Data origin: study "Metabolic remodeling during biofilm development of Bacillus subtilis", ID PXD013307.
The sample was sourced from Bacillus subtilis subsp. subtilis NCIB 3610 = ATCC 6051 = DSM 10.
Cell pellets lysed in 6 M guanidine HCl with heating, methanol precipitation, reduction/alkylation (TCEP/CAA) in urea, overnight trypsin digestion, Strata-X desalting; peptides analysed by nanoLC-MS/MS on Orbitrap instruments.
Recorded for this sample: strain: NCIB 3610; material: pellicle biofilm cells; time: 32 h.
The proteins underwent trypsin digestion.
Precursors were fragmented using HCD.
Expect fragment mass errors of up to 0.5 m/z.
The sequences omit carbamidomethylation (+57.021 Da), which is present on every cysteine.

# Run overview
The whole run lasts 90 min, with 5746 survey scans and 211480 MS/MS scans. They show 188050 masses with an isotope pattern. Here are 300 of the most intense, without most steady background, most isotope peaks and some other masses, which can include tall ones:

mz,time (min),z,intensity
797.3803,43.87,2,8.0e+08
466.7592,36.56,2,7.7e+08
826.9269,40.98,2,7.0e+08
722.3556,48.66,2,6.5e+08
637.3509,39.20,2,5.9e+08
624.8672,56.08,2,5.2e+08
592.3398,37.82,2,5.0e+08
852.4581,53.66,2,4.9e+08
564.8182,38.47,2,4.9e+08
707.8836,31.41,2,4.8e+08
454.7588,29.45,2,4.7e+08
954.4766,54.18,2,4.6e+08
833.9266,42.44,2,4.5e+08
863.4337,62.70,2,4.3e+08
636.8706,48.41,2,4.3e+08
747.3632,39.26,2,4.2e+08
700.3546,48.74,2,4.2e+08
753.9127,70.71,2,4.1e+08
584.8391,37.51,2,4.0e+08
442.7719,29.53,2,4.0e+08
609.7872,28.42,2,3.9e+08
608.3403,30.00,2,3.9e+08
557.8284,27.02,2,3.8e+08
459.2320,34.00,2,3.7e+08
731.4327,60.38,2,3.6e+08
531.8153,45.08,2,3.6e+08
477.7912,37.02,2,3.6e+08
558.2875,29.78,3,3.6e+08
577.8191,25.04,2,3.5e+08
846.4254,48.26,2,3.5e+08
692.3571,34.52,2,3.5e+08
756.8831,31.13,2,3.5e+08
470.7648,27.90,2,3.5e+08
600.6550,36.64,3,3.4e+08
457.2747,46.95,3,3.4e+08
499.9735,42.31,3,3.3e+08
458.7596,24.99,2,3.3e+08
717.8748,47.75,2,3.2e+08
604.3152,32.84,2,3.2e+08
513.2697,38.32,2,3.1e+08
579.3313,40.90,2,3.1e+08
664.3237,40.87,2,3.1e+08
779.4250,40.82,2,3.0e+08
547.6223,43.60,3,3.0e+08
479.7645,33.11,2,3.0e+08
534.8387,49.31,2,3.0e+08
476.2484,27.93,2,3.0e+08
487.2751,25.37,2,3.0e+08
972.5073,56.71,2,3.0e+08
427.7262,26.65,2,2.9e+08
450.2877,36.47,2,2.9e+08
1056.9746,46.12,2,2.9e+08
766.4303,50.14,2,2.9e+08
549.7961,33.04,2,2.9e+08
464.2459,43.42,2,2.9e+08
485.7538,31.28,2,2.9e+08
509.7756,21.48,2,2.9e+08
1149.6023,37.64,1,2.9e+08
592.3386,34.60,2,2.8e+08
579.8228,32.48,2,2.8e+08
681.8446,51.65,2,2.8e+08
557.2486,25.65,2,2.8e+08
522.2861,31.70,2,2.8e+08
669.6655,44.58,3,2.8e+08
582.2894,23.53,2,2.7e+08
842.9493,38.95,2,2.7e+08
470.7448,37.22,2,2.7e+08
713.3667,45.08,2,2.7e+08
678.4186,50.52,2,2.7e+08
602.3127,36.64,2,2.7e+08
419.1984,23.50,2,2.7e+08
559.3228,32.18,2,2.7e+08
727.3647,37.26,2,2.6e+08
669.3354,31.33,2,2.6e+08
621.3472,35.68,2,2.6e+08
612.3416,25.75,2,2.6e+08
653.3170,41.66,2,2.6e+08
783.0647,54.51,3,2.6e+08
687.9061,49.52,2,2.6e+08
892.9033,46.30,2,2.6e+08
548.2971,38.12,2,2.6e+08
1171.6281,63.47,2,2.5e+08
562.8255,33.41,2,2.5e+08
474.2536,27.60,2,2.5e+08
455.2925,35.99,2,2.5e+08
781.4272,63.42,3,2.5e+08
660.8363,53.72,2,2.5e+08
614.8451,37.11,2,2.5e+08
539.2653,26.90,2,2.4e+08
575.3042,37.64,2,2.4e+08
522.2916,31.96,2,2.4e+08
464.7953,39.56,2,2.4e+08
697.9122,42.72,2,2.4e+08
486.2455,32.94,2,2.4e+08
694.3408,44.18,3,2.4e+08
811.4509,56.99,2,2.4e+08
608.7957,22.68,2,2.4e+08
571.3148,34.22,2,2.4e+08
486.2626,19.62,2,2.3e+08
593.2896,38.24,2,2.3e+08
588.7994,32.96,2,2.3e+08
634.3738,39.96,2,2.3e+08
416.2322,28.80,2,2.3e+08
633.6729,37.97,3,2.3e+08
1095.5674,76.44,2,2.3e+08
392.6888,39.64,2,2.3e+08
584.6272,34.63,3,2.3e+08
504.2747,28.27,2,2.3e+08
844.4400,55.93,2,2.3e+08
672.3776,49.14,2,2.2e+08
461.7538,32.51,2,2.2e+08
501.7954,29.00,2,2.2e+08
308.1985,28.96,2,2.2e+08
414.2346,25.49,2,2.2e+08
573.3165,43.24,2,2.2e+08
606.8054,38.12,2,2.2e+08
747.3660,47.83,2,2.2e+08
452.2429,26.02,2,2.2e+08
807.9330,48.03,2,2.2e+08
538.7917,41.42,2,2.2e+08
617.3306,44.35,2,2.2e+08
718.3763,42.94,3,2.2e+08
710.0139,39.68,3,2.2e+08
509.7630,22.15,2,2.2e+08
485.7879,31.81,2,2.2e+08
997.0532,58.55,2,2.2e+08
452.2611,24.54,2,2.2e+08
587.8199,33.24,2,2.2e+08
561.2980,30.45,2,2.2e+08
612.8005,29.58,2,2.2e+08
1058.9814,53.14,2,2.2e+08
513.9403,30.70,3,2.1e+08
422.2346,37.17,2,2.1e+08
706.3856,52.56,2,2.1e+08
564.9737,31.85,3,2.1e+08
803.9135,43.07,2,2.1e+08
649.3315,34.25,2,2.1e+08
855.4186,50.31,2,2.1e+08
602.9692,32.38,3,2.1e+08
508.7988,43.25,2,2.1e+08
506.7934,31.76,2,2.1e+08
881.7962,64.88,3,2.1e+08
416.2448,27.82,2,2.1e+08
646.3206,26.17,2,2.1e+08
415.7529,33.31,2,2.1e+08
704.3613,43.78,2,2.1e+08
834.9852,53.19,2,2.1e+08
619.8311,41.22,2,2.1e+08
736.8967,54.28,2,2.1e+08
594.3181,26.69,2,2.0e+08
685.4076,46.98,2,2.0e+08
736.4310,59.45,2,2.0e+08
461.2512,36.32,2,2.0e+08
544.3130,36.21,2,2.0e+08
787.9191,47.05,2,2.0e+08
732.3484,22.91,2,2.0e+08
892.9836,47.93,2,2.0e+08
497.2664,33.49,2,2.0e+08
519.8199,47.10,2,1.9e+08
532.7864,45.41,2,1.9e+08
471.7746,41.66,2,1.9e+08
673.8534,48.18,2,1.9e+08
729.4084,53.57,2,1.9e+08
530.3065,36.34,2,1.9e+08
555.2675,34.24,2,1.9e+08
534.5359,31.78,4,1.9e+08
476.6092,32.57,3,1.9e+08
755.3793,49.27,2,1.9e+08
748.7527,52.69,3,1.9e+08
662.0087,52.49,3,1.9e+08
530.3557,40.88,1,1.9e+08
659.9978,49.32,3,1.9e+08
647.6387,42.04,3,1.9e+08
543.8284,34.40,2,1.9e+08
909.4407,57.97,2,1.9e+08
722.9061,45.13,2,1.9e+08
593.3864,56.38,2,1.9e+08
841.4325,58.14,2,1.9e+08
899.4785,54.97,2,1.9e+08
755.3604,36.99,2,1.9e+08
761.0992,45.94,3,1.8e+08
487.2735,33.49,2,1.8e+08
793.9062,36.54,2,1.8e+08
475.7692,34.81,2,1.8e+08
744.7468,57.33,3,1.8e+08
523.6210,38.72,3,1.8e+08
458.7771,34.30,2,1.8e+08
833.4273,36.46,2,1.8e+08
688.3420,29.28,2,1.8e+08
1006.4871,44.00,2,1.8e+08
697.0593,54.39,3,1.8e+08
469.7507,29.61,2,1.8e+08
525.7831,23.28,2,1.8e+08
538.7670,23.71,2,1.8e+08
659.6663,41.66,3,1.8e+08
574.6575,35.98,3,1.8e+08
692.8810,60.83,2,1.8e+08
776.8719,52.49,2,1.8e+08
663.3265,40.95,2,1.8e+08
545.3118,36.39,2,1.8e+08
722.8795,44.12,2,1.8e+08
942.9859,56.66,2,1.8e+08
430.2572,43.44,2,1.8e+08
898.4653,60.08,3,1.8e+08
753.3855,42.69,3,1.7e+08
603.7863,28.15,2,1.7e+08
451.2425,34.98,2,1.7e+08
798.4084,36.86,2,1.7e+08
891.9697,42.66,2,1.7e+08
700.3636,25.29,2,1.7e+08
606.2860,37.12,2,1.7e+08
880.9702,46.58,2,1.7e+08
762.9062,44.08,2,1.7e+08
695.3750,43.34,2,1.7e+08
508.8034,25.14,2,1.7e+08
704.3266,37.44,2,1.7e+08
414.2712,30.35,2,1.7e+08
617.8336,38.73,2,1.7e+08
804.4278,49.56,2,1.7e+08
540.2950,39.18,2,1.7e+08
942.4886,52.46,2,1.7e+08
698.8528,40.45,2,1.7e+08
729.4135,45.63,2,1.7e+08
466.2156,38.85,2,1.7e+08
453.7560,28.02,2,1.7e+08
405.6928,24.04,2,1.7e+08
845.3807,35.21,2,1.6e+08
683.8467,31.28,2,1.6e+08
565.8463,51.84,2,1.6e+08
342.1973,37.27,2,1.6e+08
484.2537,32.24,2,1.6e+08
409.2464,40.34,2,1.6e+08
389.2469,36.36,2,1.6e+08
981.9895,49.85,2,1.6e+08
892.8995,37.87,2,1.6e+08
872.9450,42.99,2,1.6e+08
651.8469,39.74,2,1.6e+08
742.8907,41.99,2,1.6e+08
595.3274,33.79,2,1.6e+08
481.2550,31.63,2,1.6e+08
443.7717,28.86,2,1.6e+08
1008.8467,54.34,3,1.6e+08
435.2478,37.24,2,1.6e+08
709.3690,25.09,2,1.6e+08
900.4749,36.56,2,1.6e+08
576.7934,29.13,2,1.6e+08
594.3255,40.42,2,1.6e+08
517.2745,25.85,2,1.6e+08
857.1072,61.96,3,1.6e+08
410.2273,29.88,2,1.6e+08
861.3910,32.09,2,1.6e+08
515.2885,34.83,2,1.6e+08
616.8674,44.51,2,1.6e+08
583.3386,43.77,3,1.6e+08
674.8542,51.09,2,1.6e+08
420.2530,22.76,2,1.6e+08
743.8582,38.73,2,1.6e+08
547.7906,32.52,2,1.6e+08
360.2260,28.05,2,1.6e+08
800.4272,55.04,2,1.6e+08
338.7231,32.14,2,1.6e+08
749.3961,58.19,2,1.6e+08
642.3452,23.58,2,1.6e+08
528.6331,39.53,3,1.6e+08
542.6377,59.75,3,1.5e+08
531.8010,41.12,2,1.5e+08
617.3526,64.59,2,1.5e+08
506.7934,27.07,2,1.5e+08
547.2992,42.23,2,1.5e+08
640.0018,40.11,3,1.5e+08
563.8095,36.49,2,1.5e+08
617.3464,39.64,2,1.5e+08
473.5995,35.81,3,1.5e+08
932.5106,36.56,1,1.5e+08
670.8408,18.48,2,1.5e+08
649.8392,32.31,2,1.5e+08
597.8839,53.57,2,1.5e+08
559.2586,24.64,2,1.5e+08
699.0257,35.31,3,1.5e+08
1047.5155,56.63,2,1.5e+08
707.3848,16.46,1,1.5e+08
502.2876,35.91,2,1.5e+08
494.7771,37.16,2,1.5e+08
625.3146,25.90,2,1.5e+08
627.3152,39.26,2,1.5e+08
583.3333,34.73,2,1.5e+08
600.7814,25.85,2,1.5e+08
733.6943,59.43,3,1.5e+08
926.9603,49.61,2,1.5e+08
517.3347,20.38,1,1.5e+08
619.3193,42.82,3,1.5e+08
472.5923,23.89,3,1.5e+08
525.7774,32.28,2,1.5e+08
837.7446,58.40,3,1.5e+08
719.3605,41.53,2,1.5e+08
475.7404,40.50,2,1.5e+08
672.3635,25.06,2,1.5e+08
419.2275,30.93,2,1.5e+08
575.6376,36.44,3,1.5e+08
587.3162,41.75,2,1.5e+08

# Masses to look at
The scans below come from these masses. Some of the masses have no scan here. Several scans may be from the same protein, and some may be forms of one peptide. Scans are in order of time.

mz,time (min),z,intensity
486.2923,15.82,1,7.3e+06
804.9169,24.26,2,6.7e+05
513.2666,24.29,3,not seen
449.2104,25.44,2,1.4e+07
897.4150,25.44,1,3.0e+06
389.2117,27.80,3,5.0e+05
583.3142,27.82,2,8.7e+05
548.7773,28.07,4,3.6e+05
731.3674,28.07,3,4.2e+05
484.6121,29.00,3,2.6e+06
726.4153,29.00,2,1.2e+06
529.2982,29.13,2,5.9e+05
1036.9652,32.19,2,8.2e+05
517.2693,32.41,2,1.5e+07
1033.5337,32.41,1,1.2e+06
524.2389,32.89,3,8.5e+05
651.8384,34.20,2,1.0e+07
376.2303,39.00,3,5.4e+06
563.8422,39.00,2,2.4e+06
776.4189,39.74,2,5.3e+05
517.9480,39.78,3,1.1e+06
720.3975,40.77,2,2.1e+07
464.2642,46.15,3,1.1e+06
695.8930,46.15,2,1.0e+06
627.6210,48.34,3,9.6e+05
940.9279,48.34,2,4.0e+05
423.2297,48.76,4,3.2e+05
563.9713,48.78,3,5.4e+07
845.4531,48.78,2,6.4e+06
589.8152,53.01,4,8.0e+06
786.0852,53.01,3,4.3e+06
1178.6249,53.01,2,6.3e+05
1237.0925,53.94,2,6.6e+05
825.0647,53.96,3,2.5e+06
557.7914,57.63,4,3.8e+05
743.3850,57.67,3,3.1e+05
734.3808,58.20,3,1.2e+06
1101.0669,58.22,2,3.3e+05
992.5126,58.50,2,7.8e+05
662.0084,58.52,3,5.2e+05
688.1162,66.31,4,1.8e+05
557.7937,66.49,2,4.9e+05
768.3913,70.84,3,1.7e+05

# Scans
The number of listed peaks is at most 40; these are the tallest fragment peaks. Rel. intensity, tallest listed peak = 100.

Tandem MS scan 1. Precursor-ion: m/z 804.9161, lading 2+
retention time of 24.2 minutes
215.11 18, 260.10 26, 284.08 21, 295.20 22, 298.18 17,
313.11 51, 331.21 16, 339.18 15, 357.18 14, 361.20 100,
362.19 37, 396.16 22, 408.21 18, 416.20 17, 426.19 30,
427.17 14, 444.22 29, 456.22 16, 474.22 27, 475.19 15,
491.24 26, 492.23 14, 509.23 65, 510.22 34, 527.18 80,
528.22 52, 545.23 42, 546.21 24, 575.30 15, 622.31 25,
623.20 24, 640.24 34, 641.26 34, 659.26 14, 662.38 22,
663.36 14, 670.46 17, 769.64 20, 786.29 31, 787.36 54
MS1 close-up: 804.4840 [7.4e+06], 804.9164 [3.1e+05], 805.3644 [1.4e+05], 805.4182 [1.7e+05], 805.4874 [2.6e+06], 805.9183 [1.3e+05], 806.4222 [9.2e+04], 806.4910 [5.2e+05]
Explained peaks:
mz,ion
670.46,y6
769.64,y14++
284.08,b3
Best candidate: APDLELKGDHGETVK, low

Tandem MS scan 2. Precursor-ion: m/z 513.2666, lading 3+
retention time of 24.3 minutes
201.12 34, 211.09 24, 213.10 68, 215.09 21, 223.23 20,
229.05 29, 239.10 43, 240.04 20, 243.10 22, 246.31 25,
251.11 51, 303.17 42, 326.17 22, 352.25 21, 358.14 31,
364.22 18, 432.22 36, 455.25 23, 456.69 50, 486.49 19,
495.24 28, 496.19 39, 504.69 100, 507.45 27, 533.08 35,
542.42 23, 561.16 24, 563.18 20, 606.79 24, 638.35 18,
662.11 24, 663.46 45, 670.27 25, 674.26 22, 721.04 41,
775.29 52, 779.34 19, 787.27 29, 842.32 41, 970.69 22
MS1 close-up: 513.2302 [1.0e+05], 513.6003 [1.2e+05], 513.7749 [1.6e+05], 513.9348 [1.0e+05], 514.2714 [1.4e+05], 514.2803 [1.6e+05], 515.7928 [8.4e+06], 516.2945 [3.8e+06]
Explained peaks:
mz,ion
246.31,y2
533.08,y5
670.27,y6
842.32,y8
542.42,y10++
606.79,y11++
663.46,y12++
721.04,y13++
213.10,b2
326.17,b3
455.25,b4
229.05,y2-NH3
507.45,precursor-H2O+++
Best candidate: PDLELKGDHGETVK, very high

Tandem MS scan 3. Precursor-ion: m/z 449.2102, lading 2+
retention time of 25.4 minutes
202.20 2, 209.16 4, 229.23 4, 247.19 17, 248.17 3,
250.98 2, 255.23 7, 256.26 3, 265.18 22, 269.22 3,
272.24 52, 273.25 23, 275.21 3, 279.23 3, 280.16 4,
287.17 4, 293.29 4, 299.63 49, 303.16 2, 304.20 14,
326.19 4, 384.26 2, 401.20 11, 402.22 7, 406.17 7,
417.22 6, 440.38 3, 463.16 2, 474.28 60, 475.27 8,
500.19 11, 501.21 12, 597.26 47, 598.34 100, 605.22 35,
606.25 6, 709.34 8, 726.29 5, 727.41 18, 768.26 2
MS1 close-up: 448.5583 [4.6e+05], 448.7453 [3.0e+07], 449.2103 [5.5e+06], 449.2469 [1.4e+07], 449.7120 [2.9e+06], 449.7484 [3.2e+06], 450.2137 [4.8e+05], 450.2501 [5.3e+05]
Explained peaks:
mz,ion
304.20,y2
417.22,y3
474.28,y4
605.22,y5
303.16,y5++
768.26,y6
293.29,b2
287.17,y2-NH3
275.21,b2-H2O
406.17,b3-H2O
463.16,b4-H2O
265.18,a2
440.38,precursor-H2O++
475.27,y4 isotope
606.25,y5 isotope
Best candidate: EYMGIER, high

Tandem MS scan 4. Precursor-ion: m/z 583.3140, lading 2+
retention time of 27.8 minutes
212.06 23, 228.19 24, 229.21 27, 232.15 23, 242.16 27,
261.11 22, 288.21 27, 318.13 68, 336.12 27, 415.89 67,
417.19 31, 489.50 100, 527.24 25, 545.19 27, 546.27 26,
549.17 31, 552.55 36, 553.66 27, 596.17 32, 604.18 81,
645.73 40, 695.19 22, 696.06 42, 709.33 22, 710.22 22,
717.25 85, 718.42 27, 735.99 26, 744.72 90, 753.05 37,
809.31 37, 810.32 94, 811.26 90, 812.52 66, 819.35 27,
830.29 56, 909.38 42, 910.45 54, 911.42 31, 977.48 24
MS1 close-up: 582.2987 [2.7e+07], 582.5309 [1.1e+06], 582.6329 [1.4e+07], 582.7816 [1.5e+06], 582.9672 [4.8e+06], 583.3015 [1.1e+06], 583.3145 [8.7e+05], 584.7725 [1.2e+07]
Explained peaks:
mz,ion
232.15,y2
604.18,y5
717.25,y6
830.29,y7
415.89,y7++
977.48,y8
336.12,b3
318.13,b3-H2O
489.50,y8++ or y4
718.42,y6 isotope
Best candidate: STFLIDKEGR, very high

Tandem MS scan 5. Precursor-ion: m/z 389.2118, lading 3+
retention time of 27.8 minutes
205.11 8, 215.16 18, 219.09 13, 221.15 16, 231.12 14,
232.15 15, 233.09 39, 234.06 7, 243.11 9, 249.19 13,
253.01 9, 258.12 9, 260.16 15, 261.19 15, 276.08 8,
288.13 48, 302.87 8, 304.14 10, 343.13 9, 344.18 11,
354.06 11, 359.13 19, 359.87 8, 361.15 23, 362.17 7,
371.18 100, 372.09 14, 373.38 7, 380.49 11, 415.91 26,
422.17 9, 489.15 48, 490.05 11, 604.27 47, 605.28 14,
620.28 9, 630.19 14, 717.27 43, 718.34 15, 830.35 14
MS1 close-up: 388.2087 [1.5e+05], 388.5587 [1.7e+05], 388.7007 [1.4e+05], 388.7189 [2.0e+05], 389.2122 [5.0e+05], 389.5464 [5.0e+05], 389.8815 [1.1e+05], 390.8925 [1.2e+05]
The same neutral mass as scan 4, at another charge and at about the same time. Shared peaks include scan 4's y2, y5, y6, y7 and y7++.
Explained peaks:
mz,ion
232.15,y2
361.15,y3
489.15,y4
604.27,y5
302.87,y5++
717.27,y6
359.13,y6++
830.35,y7
415.91,y7++
343.13,y3-H2O
344.18,y3-NH3
362.17,y3 isotope
490.05,y4 isotope
605.28,y5 isotope
718.34,y6 isotope
Best candidate: STFLIDKEGR, very high

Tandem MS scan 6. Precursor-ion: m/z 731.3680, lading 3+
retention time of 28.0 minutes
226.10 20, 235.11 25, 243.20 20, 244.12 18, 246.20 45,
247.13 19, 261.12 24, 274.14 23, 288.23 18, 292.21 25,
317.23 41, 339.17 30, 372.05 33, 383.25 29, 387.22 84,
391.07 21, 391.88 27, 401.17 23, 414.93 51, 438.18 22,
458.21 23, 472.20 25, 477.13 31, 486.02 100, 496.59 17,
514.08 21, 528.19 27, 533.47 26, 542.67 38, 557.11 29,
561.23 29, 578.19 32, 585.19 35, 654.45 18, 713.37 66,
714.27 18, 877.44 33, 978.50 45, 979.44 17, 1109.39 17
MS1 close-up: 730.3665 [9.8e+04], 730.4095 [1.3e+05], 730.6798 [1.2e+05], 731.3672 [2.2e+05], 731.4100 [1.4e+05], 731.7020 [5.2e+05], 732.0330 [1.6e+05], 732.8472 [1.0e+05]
Explained peaks:
mz,ion
261.12,y2
477.13,y4
578.19,y5
877.44,y8
978.50,y9
1109.39,y10
292.21,b2
654.45,b5
486.02,b8++
542.67,b9++
458.21,b12+++
243.20,y2-H2O
561.23,y5-NH3
274.14,b2-H2O
533.47,b9-H2O++
979.44,y9 isotope
Best candidate: KYKPHGVCLMTGEITSENK, very high

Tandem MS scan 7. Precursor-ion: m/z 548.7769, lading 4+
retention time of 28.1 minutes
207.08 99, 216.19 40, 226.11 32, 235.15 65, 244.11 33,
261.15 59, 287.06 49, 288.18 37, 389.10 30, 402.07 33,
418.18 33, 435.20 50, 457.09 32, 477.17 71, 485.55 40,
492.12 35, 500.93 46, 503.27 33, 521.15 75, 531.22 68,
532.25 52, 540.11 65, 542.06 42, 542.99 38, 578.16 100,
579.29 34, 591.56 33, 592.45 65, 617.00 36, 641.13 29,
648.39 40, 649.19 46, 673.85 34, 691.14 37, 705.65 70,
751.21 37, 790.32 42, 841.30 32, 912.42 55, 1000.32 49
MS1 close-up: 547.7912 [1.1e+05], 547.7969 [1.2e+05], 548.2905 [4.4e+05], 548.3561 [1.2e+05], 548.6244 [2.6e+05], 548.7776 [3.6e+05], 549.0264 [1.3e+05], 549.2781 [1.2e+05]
The same neutral mass as scan 6, in a different charge state and at about the same time. The peaks in common include scan 6's y2, y4 and y5.
Explained peaks:
mz,ion
261.15,y2
477.17,y4
578.16,y5
691.14,y6
751.21,b13++
579.29,y5 isotope
Best candidate: KYKPHGVCLMTGEITSENK, high

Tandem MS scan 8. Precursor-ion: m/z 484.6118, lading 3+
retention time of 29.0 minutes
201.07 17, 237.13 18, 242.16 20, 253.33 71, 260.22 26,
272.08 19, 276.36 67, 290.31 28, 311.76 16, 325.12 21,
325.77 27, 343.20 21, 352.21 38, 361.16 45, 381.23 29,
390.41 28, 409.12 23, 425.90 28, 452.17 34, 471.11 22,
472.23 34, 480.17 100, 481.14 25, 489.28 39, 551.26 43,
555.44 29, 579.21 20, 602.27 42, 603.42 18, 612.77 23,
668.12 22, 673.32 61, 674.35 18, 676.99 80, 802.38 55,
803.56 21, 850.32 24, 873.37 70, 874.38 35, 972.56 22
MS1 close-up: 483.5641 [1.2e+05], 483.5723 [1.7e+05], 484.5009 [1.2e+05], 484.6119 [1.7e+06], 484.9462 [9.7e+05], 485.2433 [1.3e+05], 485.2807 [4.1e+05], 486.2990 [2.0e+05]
Explained peaks:
mz,ion
260.22,y2
361.16,y3
489.28,y4
602.27,y5
673.32,y6
802.38,y7
873.37,y8
972.56,y9
555.44,y10++
612.77,y11++
409.12,y11+++
676.99,y12++
480.17,b4
579.21,b5
290.31,b5++
325.77,b6++
390.41,b7++
850.32,b8
425.90,b8++
242.16,y2-H2O
472.23,y4-NH3
325.12,b3-H2O
381.23,b7-H2O++
551.26,a5
343.20,b3 or y3-H2O
481.14,b4 isotope
603.42,y5 isotope
674.35,y6 isotope
803.56,y7 isotope
874.38,y8 isotope
Best candidate: VKDHVAEALQTLK, very high

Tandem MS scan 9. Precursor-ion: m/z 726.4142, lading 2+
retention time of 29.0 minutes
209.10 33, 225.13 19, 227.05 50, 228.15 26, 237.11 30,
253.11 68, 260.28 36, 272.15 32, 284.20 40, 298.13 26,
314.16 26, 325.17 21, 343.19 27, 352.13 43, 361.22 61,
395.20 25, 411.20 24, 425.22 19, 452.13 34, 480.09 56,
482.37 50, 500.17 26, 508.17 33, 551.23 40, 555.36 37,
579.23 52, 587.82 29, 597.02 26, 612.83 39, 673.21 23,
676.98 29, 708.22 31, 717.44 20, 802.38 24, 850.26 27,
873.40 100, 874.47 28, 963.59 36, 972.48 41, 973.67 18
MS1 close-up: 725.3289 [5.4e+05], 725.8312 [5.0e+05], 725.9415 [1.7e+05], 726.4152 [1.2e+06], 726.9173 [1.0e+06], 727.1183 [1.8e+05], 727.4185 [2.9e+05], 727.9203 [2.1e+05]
Same neutral mass as scan 8, in a different charge state and at about the same time. The peaks in common include that scan's y3, y6, y7, y8, y9, y10++, y11++ and y12++.
Explained peaks:
mz,ion
260.28,y2
361.22,y3
673.21,y6
802.38,y7
873.40,y8
972.48,y9
555.36,y10++
612.83,y11++
676.98,y12++
343.19,b3
480.09,b4
579.23,b5
850.26,b8
963.59,b9
482.37,b9++
597.02,b11++
325.17,b3-H2O
717.44,precursor-H2O++
874.47,y8 isotope
973.67,y9 isotope
Best candidate: VKDHVAEALQTLK, very high

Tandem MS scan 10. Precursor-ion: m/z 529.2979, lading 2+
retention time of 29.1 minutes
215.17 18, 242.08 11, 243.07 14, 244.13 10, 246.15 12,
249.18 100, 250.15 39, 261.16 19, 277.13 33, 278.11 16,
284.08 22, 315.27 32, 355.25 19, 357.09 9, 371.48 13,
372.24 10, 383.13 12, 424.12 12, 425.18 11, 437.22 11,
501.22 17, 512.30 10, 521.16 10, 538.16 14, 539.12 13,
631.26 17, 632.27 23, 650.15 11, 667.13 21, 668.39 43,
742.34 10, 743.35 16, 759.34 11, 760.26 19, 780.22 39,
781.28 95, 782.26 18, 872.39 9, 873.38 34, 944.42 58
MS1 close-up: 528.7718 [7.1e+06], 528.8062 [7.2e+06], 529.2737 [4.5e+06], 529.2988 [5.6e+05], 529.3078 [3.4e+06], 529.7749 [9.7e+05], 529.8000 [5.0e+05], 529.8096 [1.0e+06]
Explained peaks:
mz,ion
315.27,y3
501.22,y5
243.07,b2
357.09,b3
743.35,b7
215.17,a2
Best candidate: EINSISVPAK, high

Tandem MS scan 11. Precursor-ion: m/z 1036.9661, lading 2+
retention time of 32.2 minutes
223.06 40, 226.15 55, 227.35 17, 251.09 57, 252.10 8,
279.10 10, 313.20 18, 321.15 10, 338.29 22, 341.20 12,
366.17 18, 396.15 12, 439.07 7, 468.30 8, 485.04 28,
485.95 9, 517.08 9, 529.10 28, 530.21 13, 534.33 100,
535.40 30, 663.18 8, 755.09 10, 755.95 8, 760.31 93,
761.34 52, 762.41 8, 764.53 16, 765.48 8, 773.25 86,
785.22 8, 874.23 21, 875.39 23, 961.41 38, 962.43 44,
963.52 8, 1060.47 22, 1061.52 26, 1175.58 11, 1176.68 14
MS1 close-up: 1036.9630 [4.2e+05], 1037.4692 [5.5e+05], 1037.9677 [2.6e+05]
Explained peaks:
mz,ion
338.29,y2
534.33,y4
663.18,y5
760.31,y6
961.41,y8
1060.47,y9
1175.58,y10
773.25,y14++
251.09,b2
529.10,b4
321.15,y2-NH3
396.15,b3-H2O
223.06,a2
530.21,b4 isotope
535.40,y4 isotope
761.34,y6 isotope
Best candidate: YSYDPQSGDVSNPEPVYR, very high

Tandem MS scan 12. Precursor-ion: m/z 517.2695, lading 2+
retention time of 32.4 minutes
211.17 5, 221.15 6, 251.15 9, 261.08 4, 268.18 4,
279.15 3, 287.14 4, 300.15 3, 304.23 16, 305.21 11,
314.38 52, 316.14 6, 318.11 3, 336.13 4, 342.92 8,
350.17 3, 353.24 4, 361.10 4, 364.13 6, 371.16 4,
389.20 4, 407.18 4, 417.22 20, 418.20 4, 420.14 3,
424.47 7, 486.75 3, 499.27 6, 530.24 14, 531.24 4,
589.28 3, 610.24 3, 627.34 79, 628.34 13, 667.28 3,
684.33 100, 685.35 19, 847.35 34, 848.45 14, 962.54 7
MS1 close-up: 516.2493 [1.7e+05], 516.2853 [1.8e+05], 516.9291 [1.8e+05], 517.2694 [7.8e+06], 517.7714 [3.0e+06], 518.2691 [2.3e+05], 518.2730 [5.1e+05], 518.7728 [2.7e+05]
Explained peaks:
mz,ion
304.23,y2
417.22,y3
530.24,y4
627.34,y5
314.38,y5++
684.33,y6
342.92,y6++
847.35,y7
962.54,y8
350.17,b3
407.18,b4
287.14,y2-NH3
610.24,y5-NH3
667.28,y6-NH3
389.20,b4-H2O
589.28,a6
418.20,y3 isotope
531.24,y4 isotope
628.34,y5 isotope
685.35,y6 isotope
848.45,y7 isotope
Best candidate: ADYGPLIER, very high

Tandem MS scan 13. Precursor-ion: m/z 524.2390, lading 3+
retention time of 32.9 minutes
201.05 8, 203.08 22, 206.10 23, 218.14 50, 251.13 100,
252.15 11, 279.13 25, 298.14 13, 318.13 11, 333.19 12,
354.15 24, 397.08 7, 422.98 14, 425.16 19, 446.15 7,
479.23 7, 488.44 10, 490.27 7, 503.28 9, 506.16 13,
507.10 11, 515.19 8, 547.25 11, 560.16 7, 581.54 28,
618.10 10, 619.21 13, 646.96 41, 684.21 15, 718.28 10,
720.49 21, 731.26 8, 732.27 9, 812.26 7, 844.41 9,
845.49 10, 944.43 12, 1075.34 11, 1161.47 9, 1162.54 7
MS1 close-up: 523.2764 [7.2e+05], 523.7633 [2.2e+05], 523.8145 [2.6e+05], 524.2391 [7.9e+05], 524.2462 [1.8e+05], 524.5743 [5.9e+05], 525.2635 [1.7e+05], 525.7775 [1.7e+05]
Explained peaks:
mz,ion
218.14,y2
333.19,y3
446.15,y4
547.25,y5
684.21,y6
488.44,y8++
1161.47,y10
581.54,y10++
646.96,y11++
720.49,y12++
279.13,b2
201.05,y2-NH3
479.23,y8-H2O++
251.13,a2
731.26,a6
1162.54,y10 isotope
Best candidate: MFMGEYQHTIDAK, very high

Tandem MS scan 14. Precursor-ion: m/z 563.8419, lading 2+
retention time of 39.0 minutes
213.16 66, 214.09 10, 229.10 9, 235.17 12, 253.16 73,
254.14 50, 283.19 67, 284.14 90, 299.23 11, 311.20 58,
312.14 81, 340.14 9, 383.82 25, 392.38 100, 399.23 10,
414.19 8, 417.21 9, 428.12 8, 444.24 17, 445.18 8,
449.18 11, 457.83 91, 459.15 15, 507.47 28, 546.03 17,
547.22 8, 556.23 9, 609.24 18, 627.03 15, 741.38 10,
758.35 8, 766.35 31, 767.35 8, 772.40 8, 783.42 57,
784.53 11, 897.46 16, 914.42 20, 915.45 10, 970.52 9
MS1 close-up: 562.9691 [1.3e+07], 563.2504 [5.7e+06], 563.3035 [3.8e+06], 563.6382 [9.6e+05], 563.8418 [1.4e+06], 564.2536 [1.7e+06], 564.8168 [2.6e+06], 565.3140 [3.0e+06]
Explained peaks:
mz,ion
444.24,y3
783.42,y6
392.38,y6++
914.42,y7
457.83,y7++
507.47,y8++
213.16,b2
556.23,y4-NH3
897.46,y7-NH3
784.53,y6 isotope
915.45,y7 isotope
Best candidate: IVMPIELRR, very high

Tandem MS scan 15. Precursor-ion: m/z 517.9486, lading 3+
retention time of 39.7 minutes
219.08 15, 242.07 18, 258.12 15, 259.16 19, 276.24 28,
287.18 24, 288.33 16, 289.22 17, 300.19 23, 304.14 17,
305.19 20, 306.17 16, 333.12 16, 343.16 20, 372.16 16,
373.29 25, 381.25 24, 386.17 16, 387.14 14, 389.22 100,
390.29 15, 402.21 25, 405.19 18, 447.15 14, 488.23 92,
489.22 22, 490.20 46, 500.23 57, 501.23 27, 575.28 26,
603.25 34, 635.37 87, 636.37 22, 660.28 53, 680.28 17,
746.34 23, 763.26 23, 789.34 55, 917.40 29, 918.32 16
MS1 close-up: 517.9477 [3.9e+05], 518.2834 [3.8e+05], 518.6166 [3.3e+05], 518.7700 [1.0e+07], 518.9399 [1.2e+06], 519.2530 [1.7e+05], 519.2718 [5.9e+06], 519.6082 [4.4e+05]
Explained peaks:
mz,ion
389.22,y3
488.23,y4
635.37,y5
763.26,y6
304.14,b2
490.20,b4
603.25,b5
660.28,b6
789.34,b7
917.40,b8
258.12,y2-H2O
372.16,y3-NH3
746.34,y6-NH3
373.29,y6-H2O++
386.17,b7-H2O++
680.28,b12-H2O++
405.19,a3
575.28,a5
276.24,y2 or a2
390.29,y3 isotope
489.22,y4 isotope
636.37,y5 isotope
918.32,b8 isotope
Best candidate: FREGLGEQFVLTR, very high

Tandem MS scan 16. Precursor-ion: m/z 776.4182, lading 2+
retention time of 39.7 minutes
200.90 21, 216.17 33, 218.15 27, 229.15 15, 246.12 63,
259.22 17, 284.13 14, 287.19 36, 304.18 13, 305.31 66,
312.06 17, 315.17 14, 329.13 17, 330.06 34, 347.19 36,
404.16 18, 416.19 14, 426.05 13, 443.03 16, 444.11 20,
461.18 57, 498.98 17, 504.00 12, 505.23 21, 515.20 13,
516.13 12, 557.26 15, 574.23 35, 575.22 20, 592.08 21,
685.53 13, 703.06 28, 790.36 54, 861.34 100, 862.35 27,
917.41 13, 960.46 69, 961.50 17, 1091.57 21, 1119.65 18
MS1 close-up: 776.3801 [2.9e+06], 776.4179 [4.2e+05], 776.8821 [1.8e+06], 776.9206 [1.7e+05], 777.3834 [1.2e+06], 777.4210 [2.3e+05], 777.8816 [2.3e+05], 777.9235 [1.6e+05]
Explained peaks:
mz,ion
1119.65,y10
703.06,y12++
304.18,b2
917.41,b8
259.22,y2-NH3
287.19,b2-NH3
416.19,b3-NH3
Best candidate: FREGLGEQFVLTR, high

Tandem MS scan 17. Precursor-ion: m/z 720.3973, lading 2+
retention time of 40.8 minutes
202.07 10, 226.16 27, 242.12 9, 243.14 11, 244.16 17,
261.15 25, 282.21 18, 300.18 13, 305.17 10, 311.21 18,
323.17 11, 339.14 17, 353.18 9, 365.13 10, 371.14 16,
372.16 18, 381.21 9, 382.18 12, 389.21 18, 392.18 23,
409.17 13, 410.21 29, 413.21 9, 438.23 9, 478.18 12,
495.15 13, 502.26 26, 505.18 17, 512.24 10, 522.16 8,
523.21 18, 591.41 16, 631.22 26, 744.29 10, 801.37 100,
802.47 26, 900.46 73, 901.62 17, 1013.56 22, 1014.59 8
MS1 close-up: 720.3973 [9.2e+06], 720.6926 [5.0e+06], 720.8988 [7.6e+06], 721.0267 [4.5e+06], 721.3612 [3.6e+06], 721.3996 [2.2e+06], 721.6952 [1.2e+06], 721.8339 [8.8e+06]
Explained peaks:
mz,ion
261.15,y2
389.21,y3
502.26,y4
631.22,y5
744.29,y6
801.37,y7
900.46,y8
1013.56,y9
591.41,y11++
202.07,b2
243.14,y2-H2O
371.14,y3-H2O
372.16,y3-NH3
242.12,b3-NH3
339.14,b4-NH3
409.17,b5-H2O
410.21,b5-NH3
522.16,b6-H2O
523.21,b6-NH3
512.24,a6
802.47,y7 isotope
901.62,y8 isotope
1014.59,y9 isotope
Best candidate: SNGPALVGIELQNK, very high

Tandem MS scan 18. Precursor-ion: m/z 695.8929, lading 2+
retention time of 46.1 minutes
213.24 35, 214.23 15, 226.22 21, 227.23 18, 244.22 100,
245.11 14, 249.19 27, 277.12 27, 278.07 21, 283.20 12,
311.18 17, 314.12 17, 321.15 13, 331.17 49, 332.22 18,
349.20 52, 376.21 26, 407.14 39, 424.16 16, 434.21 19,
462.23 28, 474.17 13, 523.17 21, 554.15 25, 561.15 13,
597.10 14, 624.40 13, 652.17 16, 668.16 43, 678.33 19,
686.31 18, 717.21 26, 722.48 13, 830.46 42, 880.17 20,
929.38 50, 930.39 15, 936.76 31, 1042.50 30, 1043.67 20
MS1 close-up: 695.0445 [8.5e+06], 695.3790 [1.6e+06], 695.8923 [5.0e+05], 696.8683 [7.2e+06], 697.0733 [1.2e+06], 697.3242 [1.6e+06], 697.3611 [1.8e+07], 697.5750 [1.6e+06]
Explained peaks:
mz,ion
244.22,y2
407.14,y3
554.15,y4
717.21,y5
830.46,y6
929.38,y7
1042.50,y8
349.20,b3
462.23,b4
561.15,b5
226.22,y2-H2O
331.17,b3-H2O
321.15,a3
434.21,a4
930.39,y7 isotope
1043.67,y8 isotope
Best candidate: GKYIVLYFYPK, very high

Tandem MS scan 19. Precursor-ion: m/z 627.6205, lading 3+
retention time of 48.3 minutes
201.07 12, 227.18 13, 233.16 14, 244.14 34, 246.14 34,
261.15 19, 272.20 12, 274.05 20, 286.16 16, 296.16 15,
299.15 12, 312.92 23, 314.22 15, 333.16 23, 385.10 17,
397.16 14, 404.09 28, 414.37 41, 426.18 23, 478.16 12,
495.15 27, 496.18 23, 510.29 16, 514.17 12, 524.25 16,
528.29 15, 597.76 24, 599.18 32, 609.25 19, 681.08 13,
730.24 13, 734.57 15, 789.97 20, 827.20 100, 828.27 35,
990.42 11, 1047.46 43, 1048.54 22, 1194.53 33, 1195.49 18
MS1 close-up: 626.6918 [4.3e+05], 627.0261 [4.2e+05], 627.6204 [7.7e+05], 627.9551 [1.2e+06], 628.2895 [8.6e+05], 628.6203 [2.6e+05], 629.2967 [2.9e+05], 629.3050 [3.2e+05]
Explained peaks:
mz,ion
333.16,y2
599.18,y4
730.24,y5
827.20,y6
990.42,y7
1047.46,y8
524.25,y8++
1194.53,y9
597.76,y9++
734.57,y11++
286.16,b3
397.16,b4-NH3
414.37,y6++ or b4
828.27,y6 isotope
1048.54,y8 isotope
1195.49,y9 isotope
Best candidate: GLDQCLFGYPMHEWK, very high

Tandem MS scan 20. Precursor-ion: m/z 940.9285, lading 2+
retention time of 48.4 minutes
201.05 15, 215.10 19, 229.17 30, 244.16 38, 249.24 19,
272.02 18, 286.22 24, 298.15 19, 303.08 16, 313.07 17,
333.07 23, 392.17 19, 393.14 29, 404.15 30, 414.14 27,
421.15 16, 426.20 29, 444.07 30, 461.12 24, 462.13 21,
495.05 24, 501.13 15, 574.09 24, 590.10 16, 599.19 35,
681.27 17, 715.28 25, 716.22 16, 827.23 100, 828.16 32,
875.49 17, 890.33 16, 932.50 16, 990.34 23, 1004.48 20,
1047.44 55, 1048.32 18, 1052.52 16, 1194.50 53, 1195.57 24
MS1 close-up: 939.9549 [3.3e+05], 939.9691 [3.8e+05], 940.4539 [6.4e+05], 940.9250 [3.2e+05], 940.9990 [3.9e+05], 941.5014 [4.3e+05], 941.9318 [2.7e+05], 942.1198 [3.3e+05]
The same neutral mass as scan 19, at another charge and at about the same time. The peaks in common include that scan's y2, y4, y6, y7, y8 and y9.
Explained peaks:
mz,ion
333.07,y2
462.13,y3
599.19,y4
827.23,y6
990.34,y7
1047.44,y8
1194.50,y9
414.14,b4
574.09,b5
828.16,y6 isotope
1048.32,y8 isotope
1195.57,y9 isotope
Best candidate: GLDQCLFGYPMHEWK, very high

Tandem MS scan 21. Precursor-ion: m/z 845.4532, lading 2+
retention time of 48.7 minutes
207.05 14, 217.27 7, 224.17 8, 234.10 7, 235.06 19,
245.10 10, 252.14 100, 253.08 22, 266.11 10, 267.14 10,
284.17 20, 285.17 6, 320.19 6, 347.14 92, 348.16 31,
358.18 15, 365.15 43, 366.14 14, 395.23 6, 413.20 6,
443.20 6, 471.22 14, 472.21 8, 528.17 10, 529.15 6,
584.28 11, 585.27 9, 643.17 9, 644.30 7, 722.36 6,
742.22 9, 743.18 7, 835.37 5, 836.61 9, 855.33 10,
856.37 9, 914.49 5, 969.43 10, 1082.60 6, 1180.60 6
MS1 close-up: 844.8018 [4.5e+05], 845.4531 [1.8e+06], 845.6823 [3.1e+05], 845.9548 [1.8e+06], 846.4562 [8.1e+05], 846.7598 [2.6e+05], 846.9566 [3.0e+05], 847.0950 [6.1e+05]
Explained peaks:
mz,ion
284.17,y2
413.20,y3
528.17,y4
643.17,y5
742.22,y6
855.33,y7
252.14,b2
365.15,b3
722.36,b6
835.37,b7
266.11,y2-H2O
267.14,y2-NH3
395.23,y3-H2O
234.10,b2-H2O
235.06,b2-NH3
347.14,b3-H2O
224.17,a2
836.61,precursor-H2O++
366.14,b3 isotope
Best candidate: HNLPFLLLVDDEHK, very high

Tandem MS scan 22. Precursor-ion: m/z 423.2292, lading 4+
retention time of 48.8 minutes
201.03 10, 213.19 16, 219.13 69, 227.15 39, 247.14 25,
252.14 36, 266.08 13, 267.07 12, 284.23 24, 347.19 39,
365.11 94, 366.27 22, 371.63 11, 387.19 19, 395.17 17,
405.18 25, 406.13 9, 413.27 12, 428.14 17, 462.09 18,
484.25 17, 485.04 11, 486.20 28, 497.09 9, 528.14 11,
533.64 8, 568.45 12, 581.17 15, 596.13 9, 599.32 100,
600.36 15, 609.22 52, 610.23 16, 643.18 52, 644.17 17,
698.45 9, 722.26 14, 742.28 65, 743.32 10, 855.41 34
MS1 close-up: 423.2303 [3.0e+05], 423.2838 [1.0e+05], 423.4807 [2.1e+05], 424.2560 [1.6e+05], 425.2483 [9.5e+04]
Same neutral mass as scan 21, at another charge and at about the same time. Shared peaks include scan 21's b3, b6, y2, y3, y4, y5, y6 and y7.
Explained peaks:
mz,ion
284.23,y2
413.27,y3
528.14,y4
643.18,y5
742.28,y6
371.63,y6++
855.41,y7
428.14,y7++
252.14,b2
365.11,b3
462.09,b4
609.22,b5
722.26,b6
266.08,y2-H2O
395.17,y3-H2O
347.19,b3-H2O
366.27,b3 isotope
610.23,b5 isotope
644.17,y5 isotope
743.32,y6 isotope
Best candidate: HNLPFLLLVDDEHK, very high

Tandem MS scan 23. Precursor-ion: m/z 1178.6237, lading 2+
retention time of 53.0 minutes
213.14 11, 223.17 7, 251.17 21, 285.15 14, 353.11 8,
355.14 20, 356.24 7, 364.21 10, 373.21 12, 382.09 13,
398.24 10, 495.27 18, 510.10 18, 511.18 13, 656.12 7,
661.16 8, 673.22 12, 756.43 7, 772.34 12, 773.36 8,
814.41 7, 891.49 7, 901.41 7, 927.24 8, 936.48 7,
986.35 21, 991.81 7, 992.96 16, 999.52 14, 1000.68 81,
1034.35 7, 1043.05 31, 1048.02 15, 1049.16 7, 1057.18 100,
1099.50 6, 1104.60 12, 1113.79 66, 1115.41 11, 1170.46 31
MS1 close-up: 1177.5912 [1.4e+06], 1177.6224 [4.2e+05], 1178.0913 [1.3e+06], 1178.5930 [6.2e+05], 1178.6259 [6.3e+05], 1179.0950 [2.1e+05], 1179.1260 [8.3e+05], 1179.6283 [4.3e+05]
Explained peaks:
mz,ion
495.27,y4
999.52,y8
992.96,y16++
373.21,b3
510.10,b4
673.22,b5
772.34,b6
901.41,b7
1057.18,y17-H2O++
355.14,b3-H2O
656.12,b5-NH3
1170.46,precursor-NH3++
Best candidate: KPFHYVEVNKDEDLFHLLI, high

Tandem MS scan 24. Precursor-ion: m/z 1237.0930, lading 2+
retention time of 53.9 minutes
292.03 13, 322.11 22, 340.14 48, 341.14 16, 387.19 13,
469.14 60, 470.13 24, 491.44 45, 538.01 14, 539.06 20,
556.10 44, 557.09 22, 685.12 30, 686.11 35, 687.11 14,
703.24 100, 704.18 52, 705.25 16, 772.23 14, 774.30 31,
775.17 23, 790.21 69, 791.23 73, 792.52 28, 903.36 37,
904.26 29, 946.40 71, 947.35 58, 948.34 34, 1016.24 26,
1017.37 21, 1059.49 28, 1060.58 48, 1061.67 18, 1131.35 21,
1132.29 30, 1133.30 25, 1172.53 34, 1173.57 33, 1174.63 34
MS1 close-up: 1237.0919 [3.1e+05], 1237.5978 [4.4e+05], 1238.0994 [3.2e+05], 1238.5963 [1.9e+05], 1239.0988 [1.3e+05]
Explained peaks:
mz,ion
790.21,y7
946.40,y9
1059.49,y10
1172.53,y11
340.14,b3
469.14,b4
556.10,b5
774.30,b7
903.36,b8
1131.35,b10
387.19,y3-NH3
772.23,y7-H2O
322.11,b3-H2O
538.01,b5-H2O
685.12,b6-H2O
703.24,y6 or b6
470.13,b4 isotope
557.09,b5 isotope
Best candidate: DSHESFAELDAVIIGVSPDSQEK, very high

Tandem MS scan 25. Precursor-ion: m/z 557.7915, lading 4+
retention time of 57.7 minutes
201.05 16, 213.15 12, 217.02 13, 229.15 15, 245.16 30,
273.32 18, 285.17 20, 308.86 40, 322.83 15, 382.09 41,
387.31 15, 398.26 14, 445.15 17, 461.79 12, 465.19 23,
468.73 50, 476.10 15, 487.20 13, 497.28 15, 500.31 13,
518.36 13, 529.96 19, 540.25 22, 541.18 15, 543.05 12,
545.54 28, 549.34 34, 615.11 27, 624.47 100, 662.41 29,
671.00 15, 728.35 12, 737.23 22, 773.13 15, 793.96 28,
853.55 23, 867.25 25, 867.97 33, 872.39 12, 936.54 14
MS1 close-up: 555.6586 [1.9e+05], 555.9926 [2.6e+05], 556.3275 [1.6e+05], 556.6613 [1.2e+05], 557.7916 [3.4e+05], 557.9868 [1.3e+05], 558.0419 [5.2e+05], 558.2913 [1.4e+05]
Explained peaks:
mz,ion
500.31,y8++
382.09,b3
273.32,b4++
322.83,b5++
387.31,b6++
872.39,b7
737.23,b12++
793.96,b13++
867.25,b14++
217.02,a2
245.16,y2 or b2
624.47,b15+++ or y5-H2O
728.35,y12++ or b12-H2O++
Best candidate: PFHYVEVNKDEDLFHLLI, very high

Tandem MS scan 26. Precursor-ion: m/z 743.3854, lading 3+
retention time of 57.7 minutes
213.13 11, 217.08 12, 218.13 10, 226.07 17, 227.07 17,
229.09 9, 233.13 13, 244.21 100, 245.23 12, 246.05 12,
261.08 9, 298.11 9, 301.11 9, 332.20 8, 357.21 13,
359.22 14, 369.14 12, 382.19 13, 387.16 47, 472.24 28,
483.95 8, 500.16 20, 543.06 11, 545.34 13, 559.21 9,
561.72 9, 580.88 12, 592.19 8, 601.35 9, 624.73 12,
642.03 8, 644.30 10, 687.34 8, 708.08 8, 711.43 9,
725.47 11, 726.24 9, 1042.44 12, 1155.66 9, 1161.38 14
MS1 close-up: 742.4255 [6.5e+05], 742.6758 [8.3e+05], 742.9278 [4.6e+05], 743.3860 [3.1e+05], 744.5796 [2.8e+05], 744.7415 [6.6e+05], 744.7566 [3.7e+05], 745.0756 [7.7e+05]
Compared with scan 23, the neutral mass is about 128.10 Da lighter. Shifted by that mass: scan 23's b4 to 382.19 (b3 here), b5 to 545.34 (b4 here), b6 to 644.30 (b5 here).
Explained peaks:
mz,ion
382.19,b3
545.34,b4
644.30,b5
387.16,b6++
217.08,a2
Best candidate: PFHYVEVNKDEDLFHLLI, moderate

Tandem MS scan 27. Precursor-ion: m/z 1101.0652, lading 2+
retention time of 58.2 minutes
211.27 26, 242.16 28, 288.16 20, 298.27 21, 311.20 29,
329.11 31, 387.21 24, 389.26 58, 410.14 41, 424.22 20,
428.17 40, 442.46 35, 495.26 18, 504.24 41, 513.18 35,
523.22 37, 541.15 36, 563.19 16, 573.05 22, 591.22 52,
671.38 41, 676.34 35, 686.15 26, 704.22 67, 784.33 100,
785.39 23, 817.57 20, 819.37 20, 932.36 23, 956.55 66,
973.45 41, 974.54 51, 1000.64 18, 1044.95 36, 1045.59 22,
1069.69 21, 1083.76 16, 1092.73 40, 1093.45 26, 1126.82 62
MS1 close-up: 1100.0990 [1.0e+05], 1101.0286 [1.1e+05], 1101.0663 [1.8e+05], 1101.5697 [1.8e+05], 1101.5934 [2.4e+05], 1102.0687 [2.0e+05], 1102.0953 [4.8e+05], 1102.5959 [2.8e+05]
Explained peaks:
mz,ion
389.26,y3
504.24,y4
1000.64,y9
973.45,b9
956.55,b9-NH3
Best candidate: AGALREFLDEVLGPNDDITR, high

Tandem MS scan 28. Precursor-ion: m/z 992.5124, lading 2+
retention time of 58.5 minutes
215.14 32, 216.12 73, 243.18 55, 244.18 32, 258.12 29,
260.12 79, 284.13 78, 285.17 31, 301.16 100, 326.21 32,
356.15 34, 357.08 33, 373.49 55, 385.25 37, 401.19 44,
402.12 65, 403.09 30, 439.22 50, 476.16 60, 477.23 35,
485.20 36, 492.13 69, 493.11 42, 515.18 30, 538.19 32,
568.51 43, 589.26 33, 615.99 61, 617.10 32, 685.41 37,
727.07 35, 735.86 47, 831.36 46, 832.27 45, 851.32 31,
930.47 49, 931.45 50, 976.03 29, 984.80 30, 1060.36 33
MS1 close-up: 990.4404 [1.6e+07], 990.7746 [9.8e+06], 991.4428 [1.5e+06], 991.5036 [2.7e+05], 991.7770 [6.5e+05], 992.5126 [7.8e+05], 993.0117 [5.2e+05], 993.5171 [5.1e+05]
Explained peaks:
mz,ion
260.12,y2
476.16,y4
589.26,y5
831.36,y7
930.47,y8
215.14,b2
401.19,b3
515.18,b4
Best candidate: DVWNTPNNIVNQLSELK, very high

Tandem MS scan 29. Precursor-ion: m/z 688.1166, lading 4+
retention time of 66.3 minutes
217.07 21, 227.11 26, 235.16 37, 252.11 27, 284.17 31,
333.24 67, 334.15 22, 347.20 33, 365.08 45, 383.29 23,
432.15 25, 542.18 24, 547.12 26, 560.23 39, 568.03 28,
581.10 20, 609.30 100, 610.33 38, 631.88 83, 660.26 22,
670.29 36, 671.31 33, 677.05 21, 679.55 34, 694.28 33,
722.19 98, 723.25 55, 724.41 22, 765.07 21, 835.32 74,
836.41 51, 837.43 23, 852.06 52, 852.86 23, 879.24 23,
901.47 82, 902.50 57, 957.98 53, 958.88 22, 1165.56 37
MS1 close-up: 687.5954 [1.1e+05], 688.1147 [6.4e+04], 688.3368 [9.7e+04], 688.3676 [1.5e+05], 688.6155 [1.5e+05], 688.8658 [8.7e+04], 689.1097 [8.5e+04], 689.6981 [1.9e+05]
Compared with scan 21, the neutral mass is about 1059.55 Da heavier. Shared peaks include scan 21's b2, b3, b6 and b7.
Explained peaks:
mz,ion
333.24,y2
432.15,y3
217.07,y3++
547.12,y4
694.28,y5
765.07,y6
383.29,y6++
852.06,y14++
901.47,y15++
957.98,y16++
252.11,b2
365.08,b3
609.30,b5
722.19,b6
835.32,b7
610.33,b5 isotope
723.25,b6 isotope
Best candidate: HNLPFLLLVDDEHKLAEAFDVWK, very high

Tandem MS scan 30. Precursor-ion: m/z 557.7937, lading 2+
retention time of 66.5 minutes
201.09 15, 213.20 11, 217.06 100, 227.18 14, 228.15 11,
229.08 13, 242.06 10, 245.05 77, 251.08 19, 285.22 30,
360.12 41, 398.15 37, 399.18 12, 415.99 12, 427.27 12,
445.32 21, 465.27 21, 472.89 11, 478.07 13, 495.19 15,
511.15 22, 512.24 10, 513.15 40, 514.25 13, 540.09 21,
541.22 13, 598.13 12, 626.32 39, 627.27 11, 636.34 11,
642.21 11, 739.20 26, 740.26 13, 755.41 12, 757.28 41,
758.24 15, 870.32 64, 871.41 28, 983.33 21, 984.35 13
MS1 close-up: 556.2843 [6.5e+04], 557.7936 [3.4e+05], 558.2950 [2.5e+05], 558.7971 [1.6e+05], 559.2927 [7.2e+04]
Explained peaks:
mz,ion
495.19,y4
642.21,y5
755.41,y6
360.12,b3
472.89,b4
757.28,b6
983.33,b8
739.20,b6-H2O
217.06,a2
227.18,y2-H2O or b2-H2O
245.05,y2 or b2
870.32,y7 or b7
740.26,b6-H2O isotope
758.24,b6 isotope
984.35,b8 isotope
Best candidate: DEDLFHLLI, very high

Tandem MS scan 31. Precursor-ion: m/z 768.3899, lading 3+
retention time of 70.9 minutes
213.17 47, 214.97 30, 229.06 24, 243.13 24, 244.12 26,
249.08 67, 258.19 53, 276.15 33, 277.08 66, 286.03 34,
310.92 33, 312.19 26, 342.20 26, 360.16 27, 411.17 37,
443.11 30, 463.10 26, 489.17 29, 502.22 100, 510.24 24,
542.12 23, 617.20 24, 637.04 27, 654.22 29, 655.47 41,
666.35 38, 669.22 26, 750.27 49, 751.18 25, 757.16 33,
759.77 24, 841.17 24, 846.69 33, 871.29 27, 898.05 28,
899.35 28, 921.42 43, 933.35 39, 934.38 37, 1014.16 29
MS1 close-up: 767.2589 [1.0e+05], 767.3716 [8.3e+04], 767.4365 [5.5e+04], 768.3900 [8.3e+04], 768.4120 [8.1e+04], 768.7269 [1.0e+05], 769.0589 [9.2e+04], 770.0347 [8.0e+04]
Explained peaks:
mz,ion
276.15,y2
502.22,y4
617.20,y5
757.16,y13++
871.29,y15++
921.42,y16++
1014.16,y17++
277.08,b2
463.10,b3
249.08,a2
Best candidate: LYWVDILGSELHIFDPEEK, high

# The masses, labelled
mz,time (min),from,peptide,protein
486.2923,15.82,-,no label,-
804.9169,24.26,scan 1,APDLELKGDHGETVK (uncertain),"ygaF, if the peptide is right"
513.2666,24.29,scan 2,PDLELKGDHGETVK,ygaF
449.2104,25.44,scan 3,EYMGIER,ygaF
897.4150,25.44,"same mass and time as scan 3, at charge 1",EYMGIER,ygaF
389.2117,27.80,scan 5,STFLIDKEGR,ygaF
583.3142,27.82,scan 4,STFLIDKEGR,ygaF
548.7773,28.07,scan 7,KYKPHGVCLMTGEITSENK,abh
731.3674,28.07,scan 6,KYKPHGVCLMTGEITSENK,abh
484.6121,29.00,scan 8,VKDHVAEALQTLK,ygaF
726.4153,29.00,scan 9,VKDHVAEALQTLK,ygaF
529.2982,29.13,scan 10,EINSISVPAK,yvrE
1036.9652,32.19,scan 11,YSYDPQSGDVSNPEPVYR,yvrE
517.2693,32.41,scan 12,ADYGPLIER,ilvA
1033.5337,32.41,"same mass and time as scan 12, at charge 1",ADYGPLIER,ilvA
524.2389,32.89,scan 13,MFMGEYQHTIDAK,mraZ
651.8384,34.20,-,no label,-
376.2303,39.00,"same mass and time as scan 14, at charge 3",IVMPIELRR,abh
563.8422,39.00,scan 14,IVMPIELRR,abh
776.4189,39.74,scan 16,FREGLGEQFVLTR,mraZ
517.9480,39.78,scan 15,FREGLGEQFVLTR,mraZ
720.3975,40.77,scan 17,SNGPALVGIELQNK,ilvA
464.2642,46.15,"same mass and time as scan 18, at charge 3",GKYIVLYFYPK,ygaF
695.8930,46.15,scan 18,GKYIVLYFYPK,ygaF
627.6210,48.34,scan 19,GLDQCLFGYPMHEWK,mraZ
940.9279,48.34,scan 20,GLDQCLFGYPMHEWK,mraZ
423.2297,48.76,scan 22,HNLPFLLLVDDEHK,ygaF
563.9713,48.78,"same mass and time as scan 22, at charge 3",HNLPFLLLVDDEHK,ygaF
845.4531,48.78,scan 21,HNLPFLLLVDDEHK,ygaF
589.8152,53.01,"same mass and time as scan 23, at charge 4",KPFHYVEVNKDEDLFHLLI,ilvA
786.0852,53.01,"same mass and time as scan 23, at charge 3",KPFHYVEVNKDEDLFHLLI,ilvA
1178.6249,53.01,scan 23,KPFHYVEVNKDEDLFHLLI,ilvA
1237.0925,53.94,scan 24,DSHESFAELDAVIIGVSPDSQEK,ygaF
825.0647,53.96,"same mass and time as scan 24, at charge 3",DSHESFAELDAVIIGVSPDSQEK,ygaF
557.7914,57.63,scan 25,PFHYVEVNKDEDLFHLLI,ilvA
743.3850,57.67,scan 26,PFHYVEVNKDEDLFHLLI (uncertain),"ilvA, if the peptide is right"
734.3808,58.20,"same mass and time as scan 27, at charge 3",AGALREFLDEVLGPNDDITR,ilvA
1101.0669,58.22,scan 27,AGALREFLDEVLGPNDDITR,ilvA
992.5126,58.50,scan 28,DVWNTPNNIVNQLSELK,dltC
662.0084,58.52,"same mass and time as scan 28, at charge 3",DVWNTPNNIVNQLSELK,dltC
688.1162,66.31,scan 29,HNLPFLLLVDDEHKLAEAFDVWK,ygaF
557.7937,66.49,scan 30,DEDLFHLLI,ilvA
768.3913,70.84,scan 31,LYWVDILGSELHIFDPEEK,yvrE

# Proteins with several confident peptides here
- Scans 2, 3, 4, 5, 8, 9, 18, 21, 22, 24 and 29: 8 peptides of Peroxiredoxin Bcp (ygaF, Q796Y8). These scans cover residues 10-23, 29-39, 54-76, 84-106, 114-130 and 140-152 of its 157 residues. Scan 1 may belong here too.
- Scans 6, 7 and 14: 2 peptides of Putative transition state regulator Abh (abh, P39758). These scans cover residues 16-24 and 47-65 of its 92 residues.
- Scans 10, 11 and 31: 3 peptides of Putative sugar lactone lactonase YvrE (yvrE, O34940). These scans cover residues 26-44, 170-187 and 226-235 of its 292 residues.
- Scans 12, 17, 23, 25, 27 and 30: 6 peptides of L-threonine dehydratase biosynthetic IlvA (ilvA, P37946). These scans cover residues 349-368, 378-400 and 404-422 of its 422 residues. Scan 26 may belong here too.
- Scans 13, 15, 16, 19 and 20: 3 peptides of Transcriptional regulator MraZ (mraZ, P55343). These scans cover residues 1-13 and 22-49 of its 143 residues.